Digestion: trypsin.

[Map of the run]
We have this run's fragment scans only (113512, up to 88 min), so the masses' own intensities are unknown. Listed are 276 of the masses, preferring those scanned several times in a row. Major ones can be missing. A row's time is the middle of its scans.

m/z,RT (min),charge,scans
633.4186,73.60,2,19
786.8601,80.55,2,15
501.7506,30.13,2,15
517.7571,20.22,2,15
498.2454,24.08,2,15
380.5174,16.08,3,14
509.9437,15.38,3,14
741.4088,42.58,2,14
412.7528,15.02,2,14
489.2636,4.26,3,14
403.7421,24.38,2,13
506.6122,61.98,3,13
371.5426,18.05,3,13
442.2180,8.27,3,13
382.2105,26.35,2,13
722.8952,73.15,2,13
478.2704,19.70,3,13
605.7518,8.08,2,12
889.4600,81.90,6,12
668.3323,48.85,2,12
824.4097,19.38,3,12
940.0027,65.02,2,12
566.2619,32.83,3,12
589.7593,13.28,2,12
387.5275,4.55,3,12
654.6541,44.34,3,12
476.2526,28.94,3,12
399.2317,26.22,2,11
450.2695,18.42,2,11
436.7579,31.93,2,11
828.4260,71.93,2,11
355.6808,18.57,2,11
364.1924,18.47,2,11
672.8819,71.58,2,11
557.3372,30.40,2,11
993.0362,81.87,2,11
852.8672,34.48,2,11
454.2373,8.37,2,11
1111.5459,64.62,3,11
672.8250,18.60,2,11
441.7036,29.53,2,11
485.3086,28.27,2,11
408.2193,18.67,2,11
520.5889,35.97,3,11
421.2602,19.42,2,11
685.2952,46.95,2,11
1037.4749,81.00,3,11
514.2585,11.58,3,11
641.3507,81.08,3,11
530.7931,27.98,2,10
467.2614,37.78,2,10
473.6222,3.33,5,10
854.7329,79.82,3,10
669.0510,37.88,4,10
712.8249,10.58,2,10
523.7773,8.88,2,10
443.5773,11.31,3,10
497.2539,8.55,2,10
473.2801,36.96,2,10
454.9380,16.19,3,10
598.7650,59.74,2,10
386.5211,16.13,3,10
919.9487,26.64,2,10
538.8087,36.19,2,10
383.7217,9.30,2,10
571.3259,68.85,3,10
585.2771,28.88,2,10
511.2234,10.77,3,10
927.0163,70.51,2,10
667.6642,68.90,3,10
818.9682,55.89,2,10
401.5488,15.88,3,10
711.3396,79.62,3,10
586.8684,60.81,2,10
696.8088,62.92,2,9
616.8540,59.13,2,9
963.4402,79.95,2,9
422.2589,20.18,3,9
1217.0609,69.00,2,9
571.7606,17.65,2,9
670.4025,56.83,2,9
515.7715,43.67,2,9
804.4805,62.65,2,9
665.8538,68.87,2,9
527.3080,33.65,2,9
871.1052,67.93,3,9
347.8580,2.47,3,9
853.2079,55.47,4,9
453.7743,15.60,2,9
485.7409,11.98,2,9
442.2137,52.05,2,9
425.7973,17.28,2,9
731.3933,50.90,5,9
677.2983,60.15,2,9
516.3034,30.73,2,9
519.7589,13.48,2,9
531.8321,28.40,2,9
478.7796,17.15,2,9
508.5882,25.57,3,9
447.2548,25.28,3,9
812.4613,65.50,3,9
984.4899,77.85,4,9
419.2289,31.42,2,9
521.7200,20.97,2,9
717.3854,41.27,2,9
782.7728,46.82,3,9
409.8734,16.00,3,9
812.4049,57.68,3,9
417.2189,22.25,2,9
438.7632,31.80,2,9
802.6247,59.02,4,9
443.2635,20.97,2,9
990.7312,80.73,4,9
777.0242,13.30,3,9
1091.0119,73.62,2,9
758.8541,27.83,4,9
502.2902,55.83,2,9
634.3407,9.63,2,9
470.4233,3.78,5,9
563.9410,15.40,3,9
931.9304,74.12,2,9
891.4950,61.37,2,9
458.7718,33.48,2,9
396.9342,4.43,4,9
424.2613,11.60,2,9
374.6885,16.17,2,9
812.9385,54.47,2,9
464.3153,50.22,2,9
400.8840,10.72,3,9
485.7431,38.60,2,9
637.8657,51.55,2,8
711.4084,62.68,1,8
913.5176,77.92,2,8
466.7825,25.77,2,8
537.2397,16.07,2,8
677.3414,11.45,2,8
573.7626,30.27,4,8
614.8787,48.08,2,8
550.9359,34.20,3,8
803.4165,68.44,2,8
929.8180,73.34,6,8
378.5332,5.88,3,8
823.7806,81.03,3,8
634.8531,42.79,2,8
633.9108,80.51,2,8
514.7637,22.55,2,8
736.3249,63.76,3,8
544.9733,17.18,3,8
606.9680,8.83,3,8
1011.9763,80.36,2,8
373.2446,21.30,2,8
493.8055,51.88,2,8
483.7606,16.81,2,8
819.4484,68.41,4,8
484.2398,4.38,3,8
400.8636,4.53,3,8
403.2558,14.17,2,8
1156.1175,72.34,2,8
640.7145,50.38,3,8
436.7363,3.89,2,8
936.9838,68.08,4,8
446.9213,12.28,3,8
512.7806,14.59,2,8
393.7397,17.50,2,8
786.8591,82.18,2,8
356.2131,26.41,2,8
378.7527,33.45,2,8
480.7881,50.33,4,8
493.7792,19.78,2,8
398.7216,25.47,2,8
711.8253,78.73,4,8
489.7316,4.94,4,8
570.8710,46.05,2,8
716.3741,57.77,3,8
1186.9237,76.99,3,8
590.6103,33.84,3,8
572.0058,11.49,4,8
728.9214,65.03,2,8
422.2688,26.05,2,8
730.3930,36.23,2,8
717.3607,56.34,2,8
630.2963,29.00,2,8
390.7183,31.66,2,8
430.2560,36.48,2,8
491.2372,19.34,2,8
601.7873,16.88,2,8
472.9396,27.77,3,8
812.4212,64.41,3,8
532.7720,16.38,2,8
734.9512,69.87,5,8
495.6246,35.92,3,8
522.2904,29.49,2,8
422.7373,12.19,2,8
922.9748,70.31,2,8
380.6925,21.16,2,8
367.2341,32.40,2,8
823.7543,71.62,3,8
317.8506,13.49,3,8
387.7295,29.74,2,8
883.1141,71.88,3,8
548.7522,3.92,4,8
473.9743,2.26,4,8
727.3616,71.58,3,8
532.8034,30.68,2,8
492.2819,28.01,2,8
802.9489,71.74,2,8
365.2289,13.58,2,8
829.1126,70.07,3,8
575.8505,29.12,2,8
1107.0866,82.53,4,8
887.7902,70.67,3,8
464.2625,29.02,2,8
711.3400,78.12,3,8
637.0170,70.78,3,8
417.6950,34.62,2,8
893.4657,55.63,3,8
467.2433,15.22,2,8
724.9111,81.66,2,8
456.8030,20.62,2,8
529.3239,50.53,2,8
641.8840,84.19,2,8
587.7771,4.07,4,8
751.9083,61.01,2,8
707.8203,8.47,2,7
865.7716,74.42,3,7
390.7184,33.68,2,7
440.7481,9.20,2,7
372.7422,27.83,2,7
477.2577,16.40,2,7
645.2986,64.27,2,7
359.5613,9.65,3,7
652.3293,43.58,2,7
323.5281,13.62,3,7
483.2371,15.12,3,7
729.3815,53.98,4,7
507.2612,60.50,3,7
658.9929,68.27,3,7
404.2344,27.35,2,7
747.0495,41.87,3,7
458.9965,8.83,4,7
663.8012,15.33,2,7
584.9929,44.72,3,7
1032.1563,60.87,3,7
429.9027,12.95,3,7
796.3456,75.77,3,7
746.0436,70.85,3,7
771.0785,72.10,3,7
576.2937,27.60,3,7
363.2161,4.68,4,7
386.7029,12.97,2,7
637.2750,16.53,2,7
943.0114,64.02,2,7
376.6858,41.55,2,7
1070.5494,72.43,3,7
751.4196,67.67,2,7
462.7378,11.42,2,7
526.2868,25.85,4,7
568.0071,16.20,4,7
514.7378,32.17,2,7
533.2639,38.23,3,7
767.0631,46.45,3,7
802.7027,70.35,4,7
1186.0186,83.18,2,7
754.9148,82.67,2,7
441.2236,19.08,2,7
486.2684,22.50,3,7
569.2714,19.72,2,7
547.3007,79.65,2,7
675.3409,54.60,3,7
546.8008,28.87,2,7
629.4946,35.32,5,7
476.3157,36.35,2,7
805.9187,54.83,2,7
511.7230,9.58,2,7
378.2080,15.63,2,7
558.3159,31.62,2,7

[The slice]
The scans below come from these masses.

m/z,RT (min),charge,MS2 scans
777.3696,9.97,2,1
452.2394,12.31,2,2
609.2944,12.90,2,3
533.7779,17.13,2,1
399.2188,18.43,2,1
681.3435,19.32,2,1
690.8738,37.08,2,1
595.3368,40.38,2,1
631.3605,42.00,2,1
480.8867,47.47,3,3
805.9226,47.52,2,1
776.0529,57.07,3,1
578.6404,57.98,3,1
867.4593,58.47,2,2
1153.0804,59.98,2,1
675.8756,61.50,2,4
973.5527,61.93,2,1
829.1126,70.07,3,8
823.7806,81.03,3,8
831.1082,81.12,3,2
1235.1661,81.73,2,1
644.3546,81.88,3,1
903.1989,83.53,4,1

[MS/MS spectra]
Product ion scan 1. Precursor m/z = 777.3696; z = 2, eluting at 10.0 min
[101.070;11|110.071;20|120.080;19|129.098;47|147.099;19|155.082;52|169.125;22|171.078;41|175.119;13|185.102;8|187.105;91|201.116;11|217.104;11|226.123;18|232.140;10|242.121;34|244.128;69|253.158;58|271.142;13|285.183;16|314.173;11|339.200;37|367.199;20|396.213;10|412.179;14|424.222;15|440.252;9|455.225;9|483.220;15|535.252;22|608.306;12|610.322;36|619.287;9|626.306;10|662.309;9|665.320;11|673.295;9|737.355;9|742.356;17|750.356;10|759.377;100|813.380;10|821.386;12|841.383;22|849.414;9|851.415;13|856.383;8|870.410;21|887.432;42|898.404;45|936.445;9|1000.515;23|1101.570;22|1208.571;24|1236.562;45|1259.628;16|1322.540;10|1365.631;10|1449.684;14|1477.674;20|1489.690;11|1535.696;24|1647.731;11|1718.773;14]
Peak annotations: 175.119 y1 +R | 662.309 y6 | 759.377 y7 +P | 887.432 y8 +Q | 1000.515 y9 +I | 1101.570 y10 +T | 1259.628 y12 +GT | 742.356 y7-NH3 | 870.410 y8-NH3 | 101.070 imm. Q
Candidates, best first:
#1 MYGTTIQPSNTANR	firm

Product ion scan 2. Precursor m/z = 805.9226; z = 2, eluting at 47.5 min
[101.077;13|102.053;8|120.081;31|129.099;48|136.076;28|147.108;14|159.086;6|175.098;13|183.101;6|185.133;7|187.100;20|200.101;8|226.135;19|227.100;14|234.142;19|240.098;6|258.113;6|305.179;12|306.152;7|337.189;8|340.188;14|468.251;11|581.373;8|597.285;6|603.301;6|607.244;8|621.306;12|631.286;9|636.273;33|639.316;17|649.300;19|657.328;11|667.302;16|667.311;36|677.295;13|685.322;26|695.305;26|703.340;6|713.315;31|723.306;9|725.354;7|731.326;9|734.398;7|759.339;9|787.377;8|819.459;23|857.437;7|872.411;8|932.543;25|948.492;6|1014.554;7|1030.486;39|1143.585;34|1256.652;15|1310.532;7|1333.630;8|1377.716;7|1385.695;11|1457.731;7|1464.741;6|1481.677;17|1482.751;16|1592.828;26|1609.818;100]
Peak annotations: 234.142 y2 +SK | 305.179 y3 +A | 468.251 y4 +Y | 597.285 y5 +E | 725.354 y6 +Q | 872.411 y7 +F | 1030.486 y9 +GT | 1256.652 y11 +LL | 1385.695 y12 +E | 1482.751 y13 +P | 581.373 b5 | 1014.554 b9 | 1143.585 b10 +E | 1377.716 b12 +YA | 1464.741 b13 +S | 337.189 b3-H2O | 340.188 internal-PEL | 120.081 imm. F | 136.076 imm. Y
Candidates, best first:
#1 KPELLGTFQEYASK	firm

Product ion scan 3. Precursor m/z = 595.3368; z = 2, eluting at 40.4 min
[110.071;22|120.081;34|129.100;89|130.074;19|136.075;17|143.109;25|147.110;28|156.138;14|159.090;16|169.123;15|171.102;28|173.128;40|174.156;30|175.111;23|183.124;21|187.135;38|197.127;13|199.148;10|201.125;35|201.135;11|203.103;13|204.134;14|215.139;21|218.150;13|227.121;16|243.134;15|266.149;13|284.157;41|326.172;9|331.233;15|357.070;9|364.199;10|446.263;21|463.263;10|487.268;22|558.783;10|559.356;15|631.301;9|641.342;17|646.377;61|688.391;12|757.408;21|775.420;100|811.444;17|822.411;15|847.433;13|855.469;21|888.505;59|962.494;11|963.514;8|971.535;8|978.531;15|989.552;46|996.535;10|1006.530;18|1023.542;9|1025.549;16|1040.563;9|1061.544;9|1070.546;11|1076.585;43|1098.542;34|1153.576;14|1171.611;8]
Peak annotations: 147.110 y1 +K | 218.150 y2 +A | 331.233 y3 +L | 446.263 y4 +D | 646.377 y6 +SL | 775.420 y7 +E | 888.505 y8 +L | 989.552 y9 +T | 1076.585 y10 +S | 201.125 b2 +LS | 757.408 y7-H2O | 971.535 y9-H2O | 284.157 b3-H2O | 1025.549 b10-H2O | 173.128 a2
Candidates, best first:
#1 LSTLESLDLAK	firm

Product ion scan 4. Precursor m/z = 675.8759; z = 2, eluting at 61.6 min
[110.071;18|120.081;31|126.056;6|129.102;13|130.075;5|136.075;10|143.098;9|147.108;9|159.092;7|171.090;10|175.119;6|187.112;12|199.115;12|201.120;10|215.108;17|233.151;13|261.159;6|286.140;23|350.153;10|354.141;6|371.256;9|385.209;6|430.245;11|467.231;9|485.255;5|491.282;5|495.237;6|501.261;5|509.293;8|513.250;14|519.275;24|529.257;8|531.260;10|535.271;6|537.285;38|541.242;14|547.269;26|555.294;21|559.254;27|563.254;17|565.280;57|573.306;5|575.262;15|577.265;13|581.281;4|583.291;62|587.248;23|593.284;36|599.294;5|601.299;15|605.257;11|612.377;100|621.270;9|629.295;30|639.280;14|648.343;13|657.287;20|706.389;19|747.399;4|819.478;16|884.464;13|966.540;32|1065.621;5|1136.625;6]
Peak annotations: 175.119 y1 +R | 430.245 y4 +PTG | 706.389 y6 +LY | 819.478 y7 +I | 966.540 y8 +F | 1065.621 y9 +V | 286.140 b3 +DVA | 385.209 b4 +V | 120.081 imm. F | 136.075 imm. Y
Candidates, best first:
#1 DVAVFILYPTGR	firm

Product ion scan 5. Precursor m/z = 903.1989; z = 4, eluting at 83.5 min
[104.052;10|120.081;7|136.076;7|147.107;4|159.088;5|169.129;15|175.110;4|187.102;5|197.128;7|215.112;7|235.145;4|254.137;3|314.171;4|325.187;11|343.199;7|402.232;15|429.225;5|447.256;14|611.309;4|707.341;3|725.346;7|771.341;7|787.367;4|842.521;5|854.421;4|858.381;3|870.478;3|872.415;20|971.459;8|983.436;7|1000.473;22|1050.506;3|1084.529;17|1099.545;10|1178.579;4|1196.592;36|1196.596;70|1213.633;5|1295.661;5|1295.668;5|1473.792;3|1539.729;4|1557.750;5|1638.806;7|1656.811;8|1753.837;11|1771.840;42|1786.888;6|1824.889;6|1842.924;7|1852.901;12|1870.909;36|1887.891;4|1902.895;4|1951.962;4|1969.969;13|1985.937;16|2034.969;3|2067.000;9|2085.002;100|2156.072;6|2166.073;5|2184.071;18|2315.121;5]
Peak annotations: 611.309 y5 | 725.346 y6 +N | 872.415 y7 +F | 1000.473 y8 +Q | 1099.545 y9 +V | 1196.596 y10 +P | 1295.661 y11 +V | 971.459 b8 | 1084.529 b9 +L | 1557.750 b13 | 1656.811 b14 +V | 1771.840 b15 +D | 1870.909 b16 +V | 1969.969 b17 +V | 2085.002 b18 +D | 2184.071 b19 +V | 2315.121 b20 +M | 707.341 y6-H2O | 983.436 y8-NH3 | 1178.579 y10-H2O | 1539.729 b13-H2O | 1638.806 b14-H2O | 1753.837 b15-H2O | 1852.901 b16-H2O | 1951.962 b17-H2O | 2067.000 b18-H2O | 2166.073 b19-H2O | 235.145 a2 | 1842.924 a16 | 2156.072 a19 | 197.128 internal-VP | 314.171 internal-VDV | 325.187 internal-PVQ | 104.052 imm. M | 120.081 imm. F | 136.076 imm. Y
Candidates, best first:
#1 VYDDLDHLLKDETVDVVDVMVPVQFNYETAK	firm

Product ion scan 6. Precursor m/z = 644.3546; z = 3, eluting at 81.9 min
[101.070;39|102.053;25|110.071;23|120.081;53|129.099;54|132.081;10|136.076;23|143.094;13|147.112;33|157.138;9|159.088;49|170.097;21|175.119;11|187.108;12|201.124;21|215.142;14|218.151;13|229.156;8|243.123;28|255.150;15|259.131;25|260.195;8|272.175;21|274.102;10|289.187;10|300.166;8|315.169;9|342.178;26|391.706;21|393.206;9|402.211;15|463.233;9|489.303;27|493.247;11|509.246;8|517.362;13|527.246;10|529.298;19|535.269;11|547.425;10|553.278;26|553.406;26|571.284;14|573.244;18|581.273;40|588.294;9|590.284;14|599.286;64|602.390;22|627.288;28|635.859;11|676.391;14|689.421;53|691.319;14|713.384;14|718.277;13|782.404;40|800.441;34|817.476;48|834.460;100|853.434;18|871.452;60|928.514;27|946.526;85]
Peak annotations: 147.112 y1 +K | 218.151 y2 +A | 289.187 y3 +A | 489.303 y5 +SL | 602.390 y6 +L | 689.421 y7 +S | 817.476 y8 +Q | 946.526 y9 +E | 713.384 b6 | 871.452 b8 +SA | 201.124 y2-NH3 | 800.441 y8-NH3 | 928.514 y9-H2O | 782.404 b7-H2O | 391.706 b7-H2O²⁺ | 853.434 b8-H2O | 101.070 imm. Q
Candidates, best first:
#1 KDENILSAIEQSLSLAAK with an M+1 precursor	firm

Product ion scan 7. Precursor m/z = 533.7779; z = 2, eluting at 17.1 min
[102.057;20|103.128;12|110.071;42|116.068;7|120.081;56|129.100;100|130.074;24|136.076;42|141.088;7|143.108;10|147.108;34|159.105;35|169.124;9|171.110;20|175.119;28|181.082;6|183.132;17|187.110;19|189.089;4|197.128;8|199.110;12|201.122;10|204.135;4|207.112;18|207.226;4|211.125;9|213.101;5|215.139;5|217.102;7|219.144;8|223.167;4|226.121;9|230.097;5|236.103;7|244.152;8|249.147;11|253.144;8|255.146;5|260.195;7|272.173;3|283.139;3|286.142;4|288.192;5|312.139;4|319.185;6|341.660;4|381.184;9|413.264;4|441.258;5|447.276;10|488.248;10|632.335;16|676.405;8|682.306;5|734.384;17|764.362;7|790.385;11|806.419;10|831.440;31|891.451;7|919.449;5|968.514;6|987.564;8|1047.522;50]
Peak annotations: no assignments
Candidates, best first: unassigned

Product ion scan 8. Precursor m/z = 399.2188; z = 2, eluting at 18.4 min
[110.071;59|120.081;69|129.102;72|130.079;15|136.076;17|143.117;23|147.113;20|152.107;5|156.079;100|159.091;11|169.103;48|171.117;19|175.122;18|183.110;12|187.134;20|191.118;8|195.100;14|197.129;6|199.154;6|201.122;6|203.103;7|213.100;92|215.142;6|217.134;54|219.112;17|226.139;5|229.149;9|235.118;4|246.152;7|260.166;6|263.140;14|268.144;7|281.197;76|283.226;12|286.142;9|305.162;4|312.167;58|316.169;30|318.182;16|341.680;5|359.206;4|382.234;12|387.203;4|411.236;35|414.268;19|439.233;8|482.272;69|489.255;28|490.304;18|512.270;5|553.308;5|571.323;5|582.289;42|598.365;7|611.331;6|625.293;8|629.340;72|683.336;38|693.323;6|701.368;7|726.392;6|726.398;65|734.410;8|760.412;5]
Peak annotations: 156.079 y1 +H | 213.100 y2 +G | 312.167 y3 +V | 411.236 y4 +V | 482.272 y5 +A | 629.340 y6 +F | 726.392 y7 +P | 316.169 b3 +APF | 387.203 b4 +A | 359.206 a4 | 191.118 internal-FA-CO | 219.112 internal-FA | 318.182 internal-FAV | 571.323 internal-PFAVVG | 110.071 imm. H | 120.081 imm. F
Candidates, best first:
#1 APFAVVGH	firm

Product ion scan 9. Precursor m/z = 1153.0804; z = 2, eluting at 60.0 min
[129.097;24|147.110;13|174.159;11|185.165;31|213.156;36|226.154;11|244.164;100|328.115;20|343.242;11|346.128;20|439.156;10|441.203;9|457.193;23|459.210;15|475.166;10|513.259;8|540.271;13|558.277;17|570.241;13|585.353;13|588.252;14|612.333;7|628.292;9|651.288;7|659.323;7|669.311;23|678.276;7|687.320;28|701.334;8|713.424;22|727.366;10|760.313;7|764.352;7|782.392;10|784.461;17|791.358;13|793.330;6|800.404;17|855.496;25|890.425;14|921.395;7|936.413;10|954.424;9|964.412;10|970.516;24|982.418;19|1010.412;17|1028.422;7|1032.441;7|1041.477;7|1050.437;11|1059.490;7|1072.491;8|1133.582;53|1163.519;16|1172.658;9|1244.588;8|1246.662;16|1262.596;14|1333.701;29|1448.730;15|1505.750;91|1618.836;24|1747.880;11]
Peak annotations: 147.110 y1 +K | 244.164 y2 +P | 585.353 y5 +ELV | 713.424 y7 +GA | 784.461 y8 +A | 855.496 y9 +A | 970.516 y10 +D | 1133.582 y11 +Y | 1246.662 y12 +I | 1333.701 y13 +S | 1448.730 y14 +D | 1505.750 y15 +G | 1618.836 y16 +I | 1747.880 y17 +E | 213.156 b2 +VL | 558.277 b5 +EN(deam)T | 687.320 b6 +E | 800.404 b7 +I | 1059.490 b10 +GDS | 226.154 y2-H2O | 540.271 b5-H2O | 669.311 b6-H2O | 782.392 b7-H2O | 1041.477 b10-H2O | 185.165 a2 | 659.323 a6 | 328.115 internal-EN(deam)T-H2O | 346.128 internal-EN(deam)T | 459.210 internal-LEN(deam)T | 475.166 internal-EN(deam)TE
Candidates, best first:
#1 VLEN(deam)TEIGDSIYDAAGAELVPK	good

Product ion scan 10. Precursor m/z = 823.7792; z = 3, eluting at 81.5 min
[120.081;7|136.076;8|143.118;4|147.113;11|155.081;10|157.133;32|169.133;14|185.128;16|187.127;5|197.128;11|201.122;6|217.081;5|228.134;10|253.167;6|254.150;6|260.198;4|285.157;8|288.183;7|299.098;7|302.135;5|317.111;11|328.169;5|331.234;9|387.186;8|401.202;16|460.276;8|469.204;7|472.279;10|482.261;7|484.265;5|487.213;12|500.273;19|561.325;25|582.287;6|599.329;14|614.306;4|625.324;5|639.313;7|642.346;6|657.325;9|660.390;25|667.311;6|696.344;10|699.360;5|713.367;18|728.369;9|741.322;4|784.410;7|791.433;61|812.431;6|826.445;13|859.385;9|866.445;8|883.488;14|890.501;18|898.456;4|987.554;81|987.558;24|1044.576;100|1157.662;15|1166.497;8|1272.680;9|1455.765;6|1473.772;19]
Peak annotations: 147.113 y1 +K | 260.198 y2 +L | 331.234 y3 +A | 460.276 y4 +E | 561.325 y5 +T | 660.390 y6 +V | 791.433 y7 +M | 890.501 y8 +V | 987.554 y9 +P | 1044.576 y10 +G | 1157.662 y11 +L | 1272.680 y12 +D | 1473.772 y15 +GGS | 185.128 b2 +AI | 401.202 b4 +TD | 500.273 b5 +V | 883.488 b9 | 482.261 b5-H2O | 157.133 a2 | 472.279 a5 | 155.081 internal-GP | 169.133 internal-PV-CO | 197.128 internal-PV | 201.122 internal-VT | 217.081 internal-TD | 228.134 internal-NI | 254.150 internal-GPV | 285.157 internal-NIG | 302.135 internal-TEA | 317.111 internal-GGSD | 328.169 internal-PVM | 657.325 internal-PVMVTE
Candidates, best first:
#1 AITDVVNIGIGGSDLGPVMVTEALK	firm

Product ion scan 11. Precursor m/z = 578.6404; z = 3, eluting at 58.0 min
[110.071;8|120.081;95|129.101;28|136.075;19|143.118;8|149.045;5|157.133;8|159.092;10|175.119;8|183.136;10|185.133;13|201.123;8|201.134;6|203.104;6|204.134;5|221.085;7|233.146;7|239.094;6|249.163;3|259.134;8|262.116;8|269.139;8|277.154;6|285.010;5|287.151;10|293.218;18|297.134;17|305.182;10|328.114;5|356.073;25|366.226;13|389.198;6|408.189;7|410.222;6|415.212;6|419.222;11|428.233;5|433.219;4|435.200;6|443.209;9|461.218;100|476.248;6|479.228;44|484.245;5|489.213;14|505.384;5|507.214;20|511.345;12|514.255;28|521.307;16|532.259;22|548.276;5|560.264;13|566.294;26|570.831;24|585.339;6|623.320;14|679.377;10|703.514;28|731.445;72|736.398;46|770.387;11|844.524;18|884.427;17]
Peak annotations: 204.134 y2 +GK | 305.182 y3 +T | 419.222 y4 +N | 566.294 y5 +F | 679.377 y6 +L | 736.398 y7 +G | 476.248 b4 | 623.320 b5 +F | 770.387 b6 +F | 884.427 b7 +N | 129.101 y1-H2O | 548.276 y5-H2O | 408.189 internal-PYF | 120.081 imm. F | 136.075 imm. Y
Candidates, best first:
#1 KSPYFFNLGLFNTGK with an M+1 precursor	firm

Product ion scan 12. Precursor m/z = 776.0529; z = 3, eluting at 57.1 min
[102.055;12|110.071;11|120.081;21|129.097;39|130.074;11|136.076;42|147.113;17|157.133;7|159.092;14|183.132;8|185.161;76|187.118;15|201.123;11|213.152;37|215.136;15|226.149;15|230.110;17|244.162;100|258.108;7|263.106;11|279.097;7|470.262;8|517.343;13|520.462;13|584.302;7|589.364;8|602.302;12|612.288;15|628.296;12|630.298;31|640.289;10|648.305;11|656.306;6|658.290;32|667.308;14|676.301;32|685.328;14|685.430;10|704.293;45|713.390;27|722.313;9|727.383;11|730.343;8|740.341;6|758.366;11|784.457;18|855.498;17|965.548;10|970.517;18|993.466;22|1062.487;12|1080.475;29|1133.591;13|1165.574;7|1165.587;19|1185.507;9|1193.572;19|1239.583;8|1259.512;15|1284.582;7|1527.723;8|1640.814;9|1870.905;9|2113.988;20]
Compared with scan 9, this peptide measures about 20.99 Da heavier. The peaks in common include that scan's y1, y2, y8, y9, y10 and y11. Moved by the same mass: that scan's b10 to 1080.475.
Peak annotations: 147.113 y1 +K | 244.162 y2 +P | 784.457 y8 | 855.498 y9 +A | 970.517 y10 +D | 1133.591 y11 +Y | 1527.723 y15 | 1640.814 y16 +I | 1870.905 y18 +TE | 2113.988 y20 +EN | 993.466 b9 | 1080.475 b10 +S | 1193.572 b11 +I | 1062.487 b10-H2O | 1165.574 a11 | 258.108 internal-DAA | 102.055 imm. E | 136.076 imm. Y
Candidates, best first:
#1 VLENTEIGDSIYDAAGAELVPK, carrying a sodium ion in place of a proton (+21.982 Da) at an undetermined site	good

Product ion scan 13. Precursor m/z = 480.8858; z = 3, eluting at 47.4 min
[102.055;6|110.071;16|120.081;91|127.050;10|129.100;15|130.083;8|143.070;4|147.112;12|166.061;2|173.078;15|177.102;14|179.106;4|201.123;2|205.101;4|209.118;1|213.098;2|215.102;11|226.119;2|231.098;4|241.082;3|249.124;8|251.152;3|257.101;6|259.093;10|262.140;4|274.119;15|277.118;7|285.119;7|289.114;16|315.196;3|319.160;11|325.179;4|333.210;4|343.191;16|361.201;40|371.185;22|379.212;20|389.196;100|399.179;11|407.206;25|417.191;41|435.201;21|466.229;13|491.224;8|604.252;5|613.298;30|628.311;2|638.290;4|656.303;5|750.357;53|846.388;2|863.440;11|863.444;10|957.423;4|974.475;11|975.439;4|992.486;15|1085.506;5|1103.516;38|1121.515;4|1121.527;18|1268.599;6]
Peak annotations: 147.112 y1 +K | 262.140 y2 +D | 319.160 y3 +G | 466.229 y4 +F | 613.298 y5 +F | 750.357 y6 +H | 863.440 y7 +I | 992.486 y8 +E | 1121.527 y9 +E | 1268.599 y10 +F | 974.475 y8-H2O | 1103.516 y9-H2O | 102.055 imm. E | 110.071 imm. H | 120.081 imm. F
Candidates, best first:
#1 DGFEEIHFFGDK	firm

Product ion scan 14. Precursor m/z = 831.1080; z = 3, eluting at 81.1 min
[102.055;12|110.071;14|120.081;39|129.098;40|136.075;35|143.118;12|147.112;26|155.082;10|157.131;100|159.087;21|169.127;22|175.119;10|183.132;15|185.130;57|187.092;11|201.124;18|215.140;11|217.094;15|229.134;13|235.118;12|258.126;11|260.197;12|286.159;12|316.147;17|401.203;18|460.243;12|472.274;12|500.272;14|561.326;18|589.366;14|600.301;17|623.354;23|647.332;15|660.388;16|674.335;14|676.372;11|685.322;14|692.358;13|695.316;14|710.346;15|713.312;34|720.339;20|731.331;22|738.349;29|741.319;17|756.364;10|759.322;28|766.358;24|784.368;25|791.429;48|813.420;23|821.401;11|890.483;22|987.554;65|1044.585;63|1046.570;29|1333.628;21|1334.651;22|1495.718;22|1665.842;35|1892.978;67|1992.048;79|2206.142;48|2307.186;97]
Relative to scan 10, this peptide measures about 21.99 Da heavier. Recurring here: that scan's b5, y1, y2, y5, y6, y7, y9 and y10.
Peak annotations: 147.112 y1 +K | 260.197 y2 +L | 561.326 y5 +TEA | 660.388 y6 +V | 791.429 y7 +M | 987.554 y9 +PV | 1044.585 y10 +G | 1665.842 y17 | 1892.978 y19 +NI | 1992.048 y20 +V | 2206.142 y22 +DV | 2307.186 y23 +T | 185.130 b2 +AI | 401.203 b4 +TD | 500.272 b5 +V | 1334.651 b14 | 157.131 a2 | 472.274 a5 | 155.082 internal-GP | 201.124 internal-VT | 215.140 internal-IT | 102.055 imm. E
Candidates, best first:
#1 AITDVVNIGIGGSDLGPVMVTEALK with a sodium ion in place of a proton (+21.982 Da); the site is not settled	good

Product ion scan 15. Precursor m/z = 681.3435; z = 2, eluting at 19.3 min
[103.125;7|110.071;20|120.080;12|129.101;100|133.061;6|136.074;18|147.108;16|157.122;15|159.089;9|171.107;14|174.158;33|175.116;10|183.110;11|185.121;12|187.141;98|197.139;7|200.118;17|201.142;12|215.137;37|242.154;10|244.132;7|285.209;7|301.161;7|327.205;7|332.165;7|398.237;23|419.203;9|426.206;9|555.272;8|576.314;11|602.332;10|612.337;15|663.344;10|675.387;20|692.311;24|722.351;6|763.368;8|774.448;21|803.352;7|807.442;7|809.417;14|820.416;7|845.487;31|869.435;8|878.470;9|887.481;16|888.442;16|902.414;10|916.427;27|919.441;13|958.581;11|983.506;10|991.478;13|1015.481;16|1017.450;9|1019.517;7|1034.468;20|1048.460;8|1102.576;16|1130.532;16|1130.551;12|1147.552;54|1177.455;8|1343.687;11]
Peak annotations: 133.061 y1 +N | 426.206 y4 +GHV | 692.311 y6 +HE | 919.441 y8 +NI | 1034.468 y9 +D | 1147.552 y10 +L | 215.137 b2 +TI | 807.442 b7 | 1130.551 b10 +EGH | 902.414 y8-NH3 | 1017.450 y9-NH3 | 1130.532 y10-NH3 | 187.141 a2 | 110.071 imm. H
Candidates, best first:
#1 TILDNIHEGHVN	firm

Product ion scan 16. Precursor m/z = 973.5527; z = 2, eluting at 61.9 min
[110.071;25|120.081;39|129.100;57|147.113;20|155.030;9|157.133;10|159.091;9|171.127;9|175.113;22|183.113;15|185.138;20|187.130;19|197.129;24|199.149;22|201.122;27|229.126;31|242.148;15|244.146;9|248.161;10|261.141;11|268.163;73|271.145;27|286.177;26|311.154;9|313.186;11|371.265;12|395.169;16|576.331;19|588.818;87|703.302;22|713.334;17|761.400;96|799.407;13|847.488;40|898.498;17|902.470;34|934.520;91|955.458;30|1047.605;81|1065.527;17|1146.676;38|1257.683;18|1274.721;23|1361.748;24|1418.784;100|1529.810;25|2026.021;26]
Peak annotations: 147.113 y1 +K | 248.161 y2 +T | 576.331 y5 +SQL | 847.488 y8 +GLT | 934.520 y9 +S | 1047.605 y10 +I | 1146.676 y11 +V | 1274.721 y12 +Q | 1418.784 y14 +GS | 286.177 b3 +LTA | 898.498 b9 | 1529.810 y15-NH3 | 197.129 b2-H2O | 268.163 b3-H2O | 183.113 internal-IS-H2O | 201.122 internal-IS | 242.148 internal-LQ | 313.186 internal-ALQ
Candidates, best first:
#1 LTALQGSQVISGLTSQLTK with an M+1 precursor	firm

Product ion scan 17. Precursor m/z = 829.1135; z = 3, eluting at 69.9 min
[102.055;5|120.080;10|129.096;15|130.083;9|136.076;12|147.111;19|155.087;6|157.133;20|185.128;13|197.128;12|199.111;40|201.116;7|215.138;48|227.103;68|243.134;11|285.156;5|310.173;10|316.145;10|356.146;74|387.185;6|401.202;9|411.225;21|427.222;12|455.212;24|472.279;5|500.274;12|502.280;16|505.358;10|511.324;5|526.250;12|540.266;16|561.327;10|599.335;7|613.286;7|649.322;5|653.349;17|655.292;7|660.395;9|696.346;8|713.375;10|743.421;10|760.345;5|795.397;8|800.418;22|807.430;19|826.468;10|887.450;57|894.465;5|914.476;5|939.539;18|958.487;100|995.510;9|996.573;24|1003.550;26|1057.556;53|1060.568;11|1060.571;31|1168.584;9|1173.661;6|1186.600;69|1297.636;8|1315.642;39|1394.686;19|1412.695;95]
Relative to scan 10, this peptide measures about 16.00 Da heavier. Shared peaks include scan 10's b2, b4, b5, y1, y5 and y6. Moved by the same mass: scan 10's y7 to 807.430, y9 to 1003.550, y10 to 1060.571, y11 to 1173.661.
Peak annotations: 147.111 y1 +K | 561.327 y5 | 660.395 y6 +V | 807.430 y7 +M(ox) | 1003.550 y9 +PV | 502.280 y9²⁺ | 1060.571 y10 +G | 1173.661 y11 +L | 185.128 b2 +AI | 401.202 b4 +TD | 500.274 b5 +V | 599.335 b6 +V | 713.375 b7 +N | 826.468 b8 +I | 996.573 b10 +GI | 696.346 b7-NH3 | 157.133 a2 | 472.279 a5 | 102.055 imm. E
Candidates, best first:
#1 AITDVVNIGIGGSDLGPVM(ox)VTEALK	firm
Probable second peptide in the scan: ELPEEVASFLETYK [z=2] - 243.134 b2 | 411.225 y3 | 540.266 y4 | 653.349 y5 | 800.418 y6 | 887.450 y7 | 958.487 y8 | 1057.556 y9 | 1186.600 y10 | 1315.642 y11 | 1412.695 y12

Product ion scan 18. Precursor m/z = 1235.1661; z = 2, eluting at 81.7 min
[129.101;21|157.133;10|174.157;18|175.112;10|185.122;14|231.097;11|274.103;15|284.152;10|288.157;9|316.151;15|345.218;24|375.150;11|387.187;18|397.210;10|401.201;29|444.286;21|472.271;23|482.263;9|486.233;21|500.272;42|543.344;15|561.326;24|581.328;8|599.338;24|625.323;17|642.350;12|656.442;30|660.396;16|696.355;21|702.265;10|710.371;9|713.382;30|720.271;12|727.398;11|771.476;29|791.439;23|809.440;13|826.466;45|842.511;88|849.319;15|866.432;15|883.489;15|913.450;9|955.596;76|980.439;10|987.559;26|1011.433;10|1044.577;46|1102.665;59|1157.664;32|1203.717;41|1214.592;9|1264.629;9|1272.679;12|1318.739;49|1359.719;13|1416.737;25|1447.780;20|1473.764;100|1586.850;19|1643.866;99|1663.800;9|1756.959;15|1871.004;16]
The same neutral mass as scan 10, at another charge and at about the same time. Recurring here: scan 10's y5, y6, y7, y9, y10, y11, y12 and y15.
Peak annotations: 561.326 y5 | 660.396 y6 +V | 791.439 y7 +M | 987.559 y9 +PV | 1044.577 y10 +G | 1157.664 y11 +L | 1272.679 y12 +D | 1359.719 y13 +S | 1416.737 y14 +G | 1473.764 y15 +G | 1586.850 y16 +I | 1643.866 y17 +G | 1756.959 y18 +I | 1871.004 y19 +N | 401.201 b4 | 500.272 b5 +V | 599.338 b6 +V | 713.382 b7 +N | 826.466 b8 +I | 883.489 b9 +G | 129.101 y1-H2O | 482.263 b5-H2O | 581.328 b6-H2O | 696.355 b7-NH3 | 809.440 b8-NH3 | 157.133 a2 | 231.097 internal-TE | 316.151 internal-TDV
Candidates, best first:
#1 AITDVVNIGIGGSDLGPVMVTEALK	firm

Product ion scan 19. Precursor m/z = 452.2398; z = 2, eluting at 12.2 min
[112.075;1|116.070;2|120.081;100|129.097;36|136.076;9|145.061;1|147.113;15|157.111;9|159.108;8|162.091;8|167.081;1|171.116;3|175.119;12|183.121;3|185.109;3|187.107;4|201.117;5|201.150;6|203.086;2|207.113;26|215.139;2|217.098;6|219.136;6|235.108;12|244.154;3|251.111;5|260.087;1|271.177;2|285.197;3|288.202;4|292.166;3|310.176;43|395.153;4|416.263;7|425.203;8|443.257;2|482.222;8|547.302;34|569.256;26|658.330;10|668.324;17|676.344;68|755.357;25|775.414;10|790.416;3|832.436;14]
Peak annotations: 175.119 y1 +R | 288.202 y2 +I | 416.263 y3 +Q | 547.302 y4 +M | 676.344 y5 +E | 775.414 y6 +V | 832.436 y7 +G | 271.177 y2-NH3 | 658.330 y5-H2O
Candidates, best first:
#1 AGVEMQIR	firm
Probable second peptide in the scan: FSVSGDYK [z=2] - 147.113 y1 | 235.108 b2 | 310.176 y2 | 425.203 y3 | 482.222 y4 | 569.256 y5 | 668.324 y6 | 755.357 y7

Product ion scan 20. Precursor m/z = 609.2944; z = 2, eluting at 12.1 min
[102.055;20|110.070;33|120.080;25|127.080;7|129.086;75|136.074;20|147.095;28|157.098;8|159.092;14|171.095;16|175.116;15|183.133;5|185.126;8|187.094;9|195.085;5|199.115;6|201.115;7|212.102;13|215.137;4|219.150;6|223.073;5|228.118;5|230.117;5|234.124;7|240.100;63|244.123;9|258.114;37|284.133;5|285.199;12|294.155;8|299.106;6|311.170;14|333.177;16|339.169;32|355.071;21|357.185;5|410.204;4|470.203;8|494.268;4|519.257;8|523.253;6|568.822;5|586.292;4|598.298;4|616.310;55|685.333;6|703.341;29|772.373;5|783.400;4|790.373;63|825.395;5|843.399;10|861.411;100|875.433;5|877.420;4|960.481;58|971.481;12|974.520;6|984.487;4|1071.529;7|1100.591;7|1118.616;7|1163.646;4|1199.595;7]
Peak annotations: 333.177 y3 +GEK | 519.257 y4 +W | 616.310 y5 +P | 703.341 y6 +S | 790.373 y7 +S | 861.411 y8 +A | 960.481 y9 +V | 598.298 y5-H2O | 685.333 y6-H2O | 843.399 y8-H2O | 240.100 b2-H2O | 339.169 b3-H2O | 410.204 b4-H2O | 102.055 a1 | 230.117 a2 | 470.203 internal-PWGE | 159.092 imm. W
Candidates, best first:
#1 EQVASSPWGEK	firm

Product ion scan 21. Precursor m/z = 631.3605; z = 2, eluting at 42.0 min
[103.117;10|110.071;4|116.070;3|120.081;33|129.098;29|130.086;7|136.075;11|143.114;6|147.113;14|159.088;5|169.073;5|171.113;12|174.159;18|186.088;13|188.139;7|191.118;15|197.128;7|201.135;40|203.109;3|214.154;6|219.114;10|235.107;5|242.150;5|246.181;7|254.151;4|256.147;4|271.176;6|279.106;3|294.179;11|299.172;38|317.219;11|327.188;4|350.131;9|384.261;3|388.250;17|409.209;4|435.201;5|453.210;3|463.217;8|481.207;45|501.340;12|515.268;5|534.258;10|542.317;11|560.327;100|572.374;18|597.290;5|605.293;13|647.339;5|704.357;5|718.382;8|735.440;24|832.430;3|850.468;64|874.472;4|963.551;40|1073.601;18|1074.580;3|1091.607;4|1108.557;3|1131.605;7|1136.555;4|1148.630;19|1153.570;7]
Peak annotations: 147.113 y1 +K | 246.181 y2 +V | 317.219 y3 +A | 501.340 y5 +LA | 572.374 y6 +A | 735.440 y7 +Y | 850.468 y8 +D | 963.551 y9 +I | 1091.607 y10 +Q | 1148.630 y11 +G | 171.113 b2 +LG | 299.172 b3 +Q | 874.472 b8 | 130.086 y1-NH3 | 1073.601 y10-H2O | 1074.580 y10-NH3 | 1131.605 y11-NH3 | 271.176 a3 | 242.150 internal-AAV | 463.217 internal-IDYA | 136.075 imm. Y
Candidates, best first:
#1 LGQIDYALAAVK	firm

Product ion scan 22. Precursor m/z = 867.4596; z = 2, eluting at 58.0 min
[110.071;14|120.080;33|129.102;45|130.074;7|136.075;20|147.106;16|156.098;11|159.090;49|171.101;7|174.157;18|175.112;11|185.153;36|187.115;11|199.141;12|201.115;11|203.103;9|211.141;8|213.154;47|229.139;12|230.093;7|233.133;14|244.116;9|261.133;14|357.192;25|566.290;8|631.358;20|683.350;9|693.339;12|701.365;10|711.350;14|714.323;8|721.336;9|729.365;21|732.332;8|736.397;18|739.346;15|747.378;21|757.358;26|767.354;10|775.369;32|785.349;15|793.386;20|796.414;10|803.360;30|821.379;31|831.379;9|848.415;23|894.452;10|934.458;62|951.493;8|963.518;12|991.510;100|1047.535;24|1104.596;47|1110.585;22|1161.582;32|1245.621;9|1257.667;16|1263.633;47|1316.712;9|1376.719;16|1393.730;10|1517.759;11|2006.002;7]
Peak annotations: 566.290 y5 | 736.397 y7 +GL | 963.518 y9 +NL | 1110.585 y10 +F | 1257.667 y11 +F | 1517.759 y13 +PY | 129.102 y1-H2O | 120.080 imm. F | 136.075 imm. Y
Candidates, best first:
#1 KSPYFFNLGLFNTGK with an M+1 precursor	good

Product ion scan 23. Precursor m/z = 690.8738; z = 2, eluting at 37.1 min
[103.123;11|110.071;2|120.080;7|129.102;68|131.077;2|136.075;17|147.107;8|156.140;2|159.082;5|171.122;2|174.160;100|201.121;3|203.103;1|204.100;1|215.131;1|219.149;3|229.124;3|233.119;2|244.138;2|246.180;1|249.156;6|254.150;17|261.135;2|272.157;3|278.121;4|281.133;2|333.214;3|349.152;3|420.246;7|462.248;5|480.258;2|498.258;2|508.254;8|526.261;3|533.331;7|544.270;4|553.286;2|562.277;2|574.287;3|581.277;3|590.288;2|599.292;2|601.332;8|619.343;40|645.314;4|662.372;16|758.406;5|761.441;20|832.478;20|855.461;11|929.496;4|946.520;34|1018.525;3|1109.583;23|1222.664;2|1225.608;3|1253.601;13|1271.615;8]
Peak annotations: 246.180 y2 +VK | 333.214 y3 +S | 420.246 y4 +S | 533.331 y5 +L | 662.372 y6 +E | 761.441 y7 +V | 832.478 y8 +A | 946.520 y9 +N | 1109.583 y10 +Y | 1222.664 y11 +L | 272.157 b3 +ASL | 129.102 y1-H2O | 929.496 y9-NH3 | 254.150 b3-H2O | 349.152 internal-YNA | 136.075 imm. Y
Candidates, best first:
#1 ASLYNAVELSSVK	firm

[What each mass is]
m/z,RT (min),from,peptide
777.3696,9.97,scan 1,MYGTTIQPSNTANR
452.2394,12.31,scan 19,AGVEMQIR
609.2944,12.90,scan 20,EQVASSPWGEK
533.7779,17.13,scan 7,unlabelled
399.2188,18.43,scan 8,APFAVVGH
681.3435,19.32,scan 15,TILDNIHEGHVN
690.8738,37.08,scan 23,ASLYNAVELSSVK
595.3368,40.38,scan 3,LSTLESLDLAK
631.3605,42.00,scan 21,LGQIDYALAAVK
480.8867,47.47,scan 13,DGFEEIHFFGDK
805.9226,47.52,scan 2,KPELLGTFQEYASK
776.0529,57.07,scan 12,VLENTEIGDSIYDAAGAELVPK with a sodium ion in place of a proton (+21.982 Da) (unlocalised)
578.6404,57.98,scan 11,KSPYFFNLGLFNTGK with an M+1 precursor
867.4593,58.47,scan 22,KSPYFFNLGLFNTGK with an M+1 precursor
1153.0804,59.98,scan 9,VLEN(deam)TEIGDSIYDAAGAELVPK
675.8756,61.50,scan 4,DVAVFILYPTGR
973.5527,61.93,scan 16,LTALQGSQVISGLTSQLTK with an M+1 precursor
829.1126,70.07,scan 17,AITDVVNIGIGGSDLGPVM(ox)VTEALK
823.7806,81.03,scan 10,AITDVVNIGIGGSDLGPVMVTEALK
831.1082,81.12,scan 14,"AITDVVNIGIGGSDLGPVMVTEALK plus a sodium ion in place of a proton (+21.982 Da), site not determined"
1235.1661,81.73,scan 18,AITDVVNIGIGGSDLGPVMVTEALK
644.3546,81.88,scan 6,KDENILSAIEQSLSLAAK with an M+1 precursor
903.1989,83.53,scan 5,VYDDLDHLLKDETVDVVDVMVPVQFNYETAK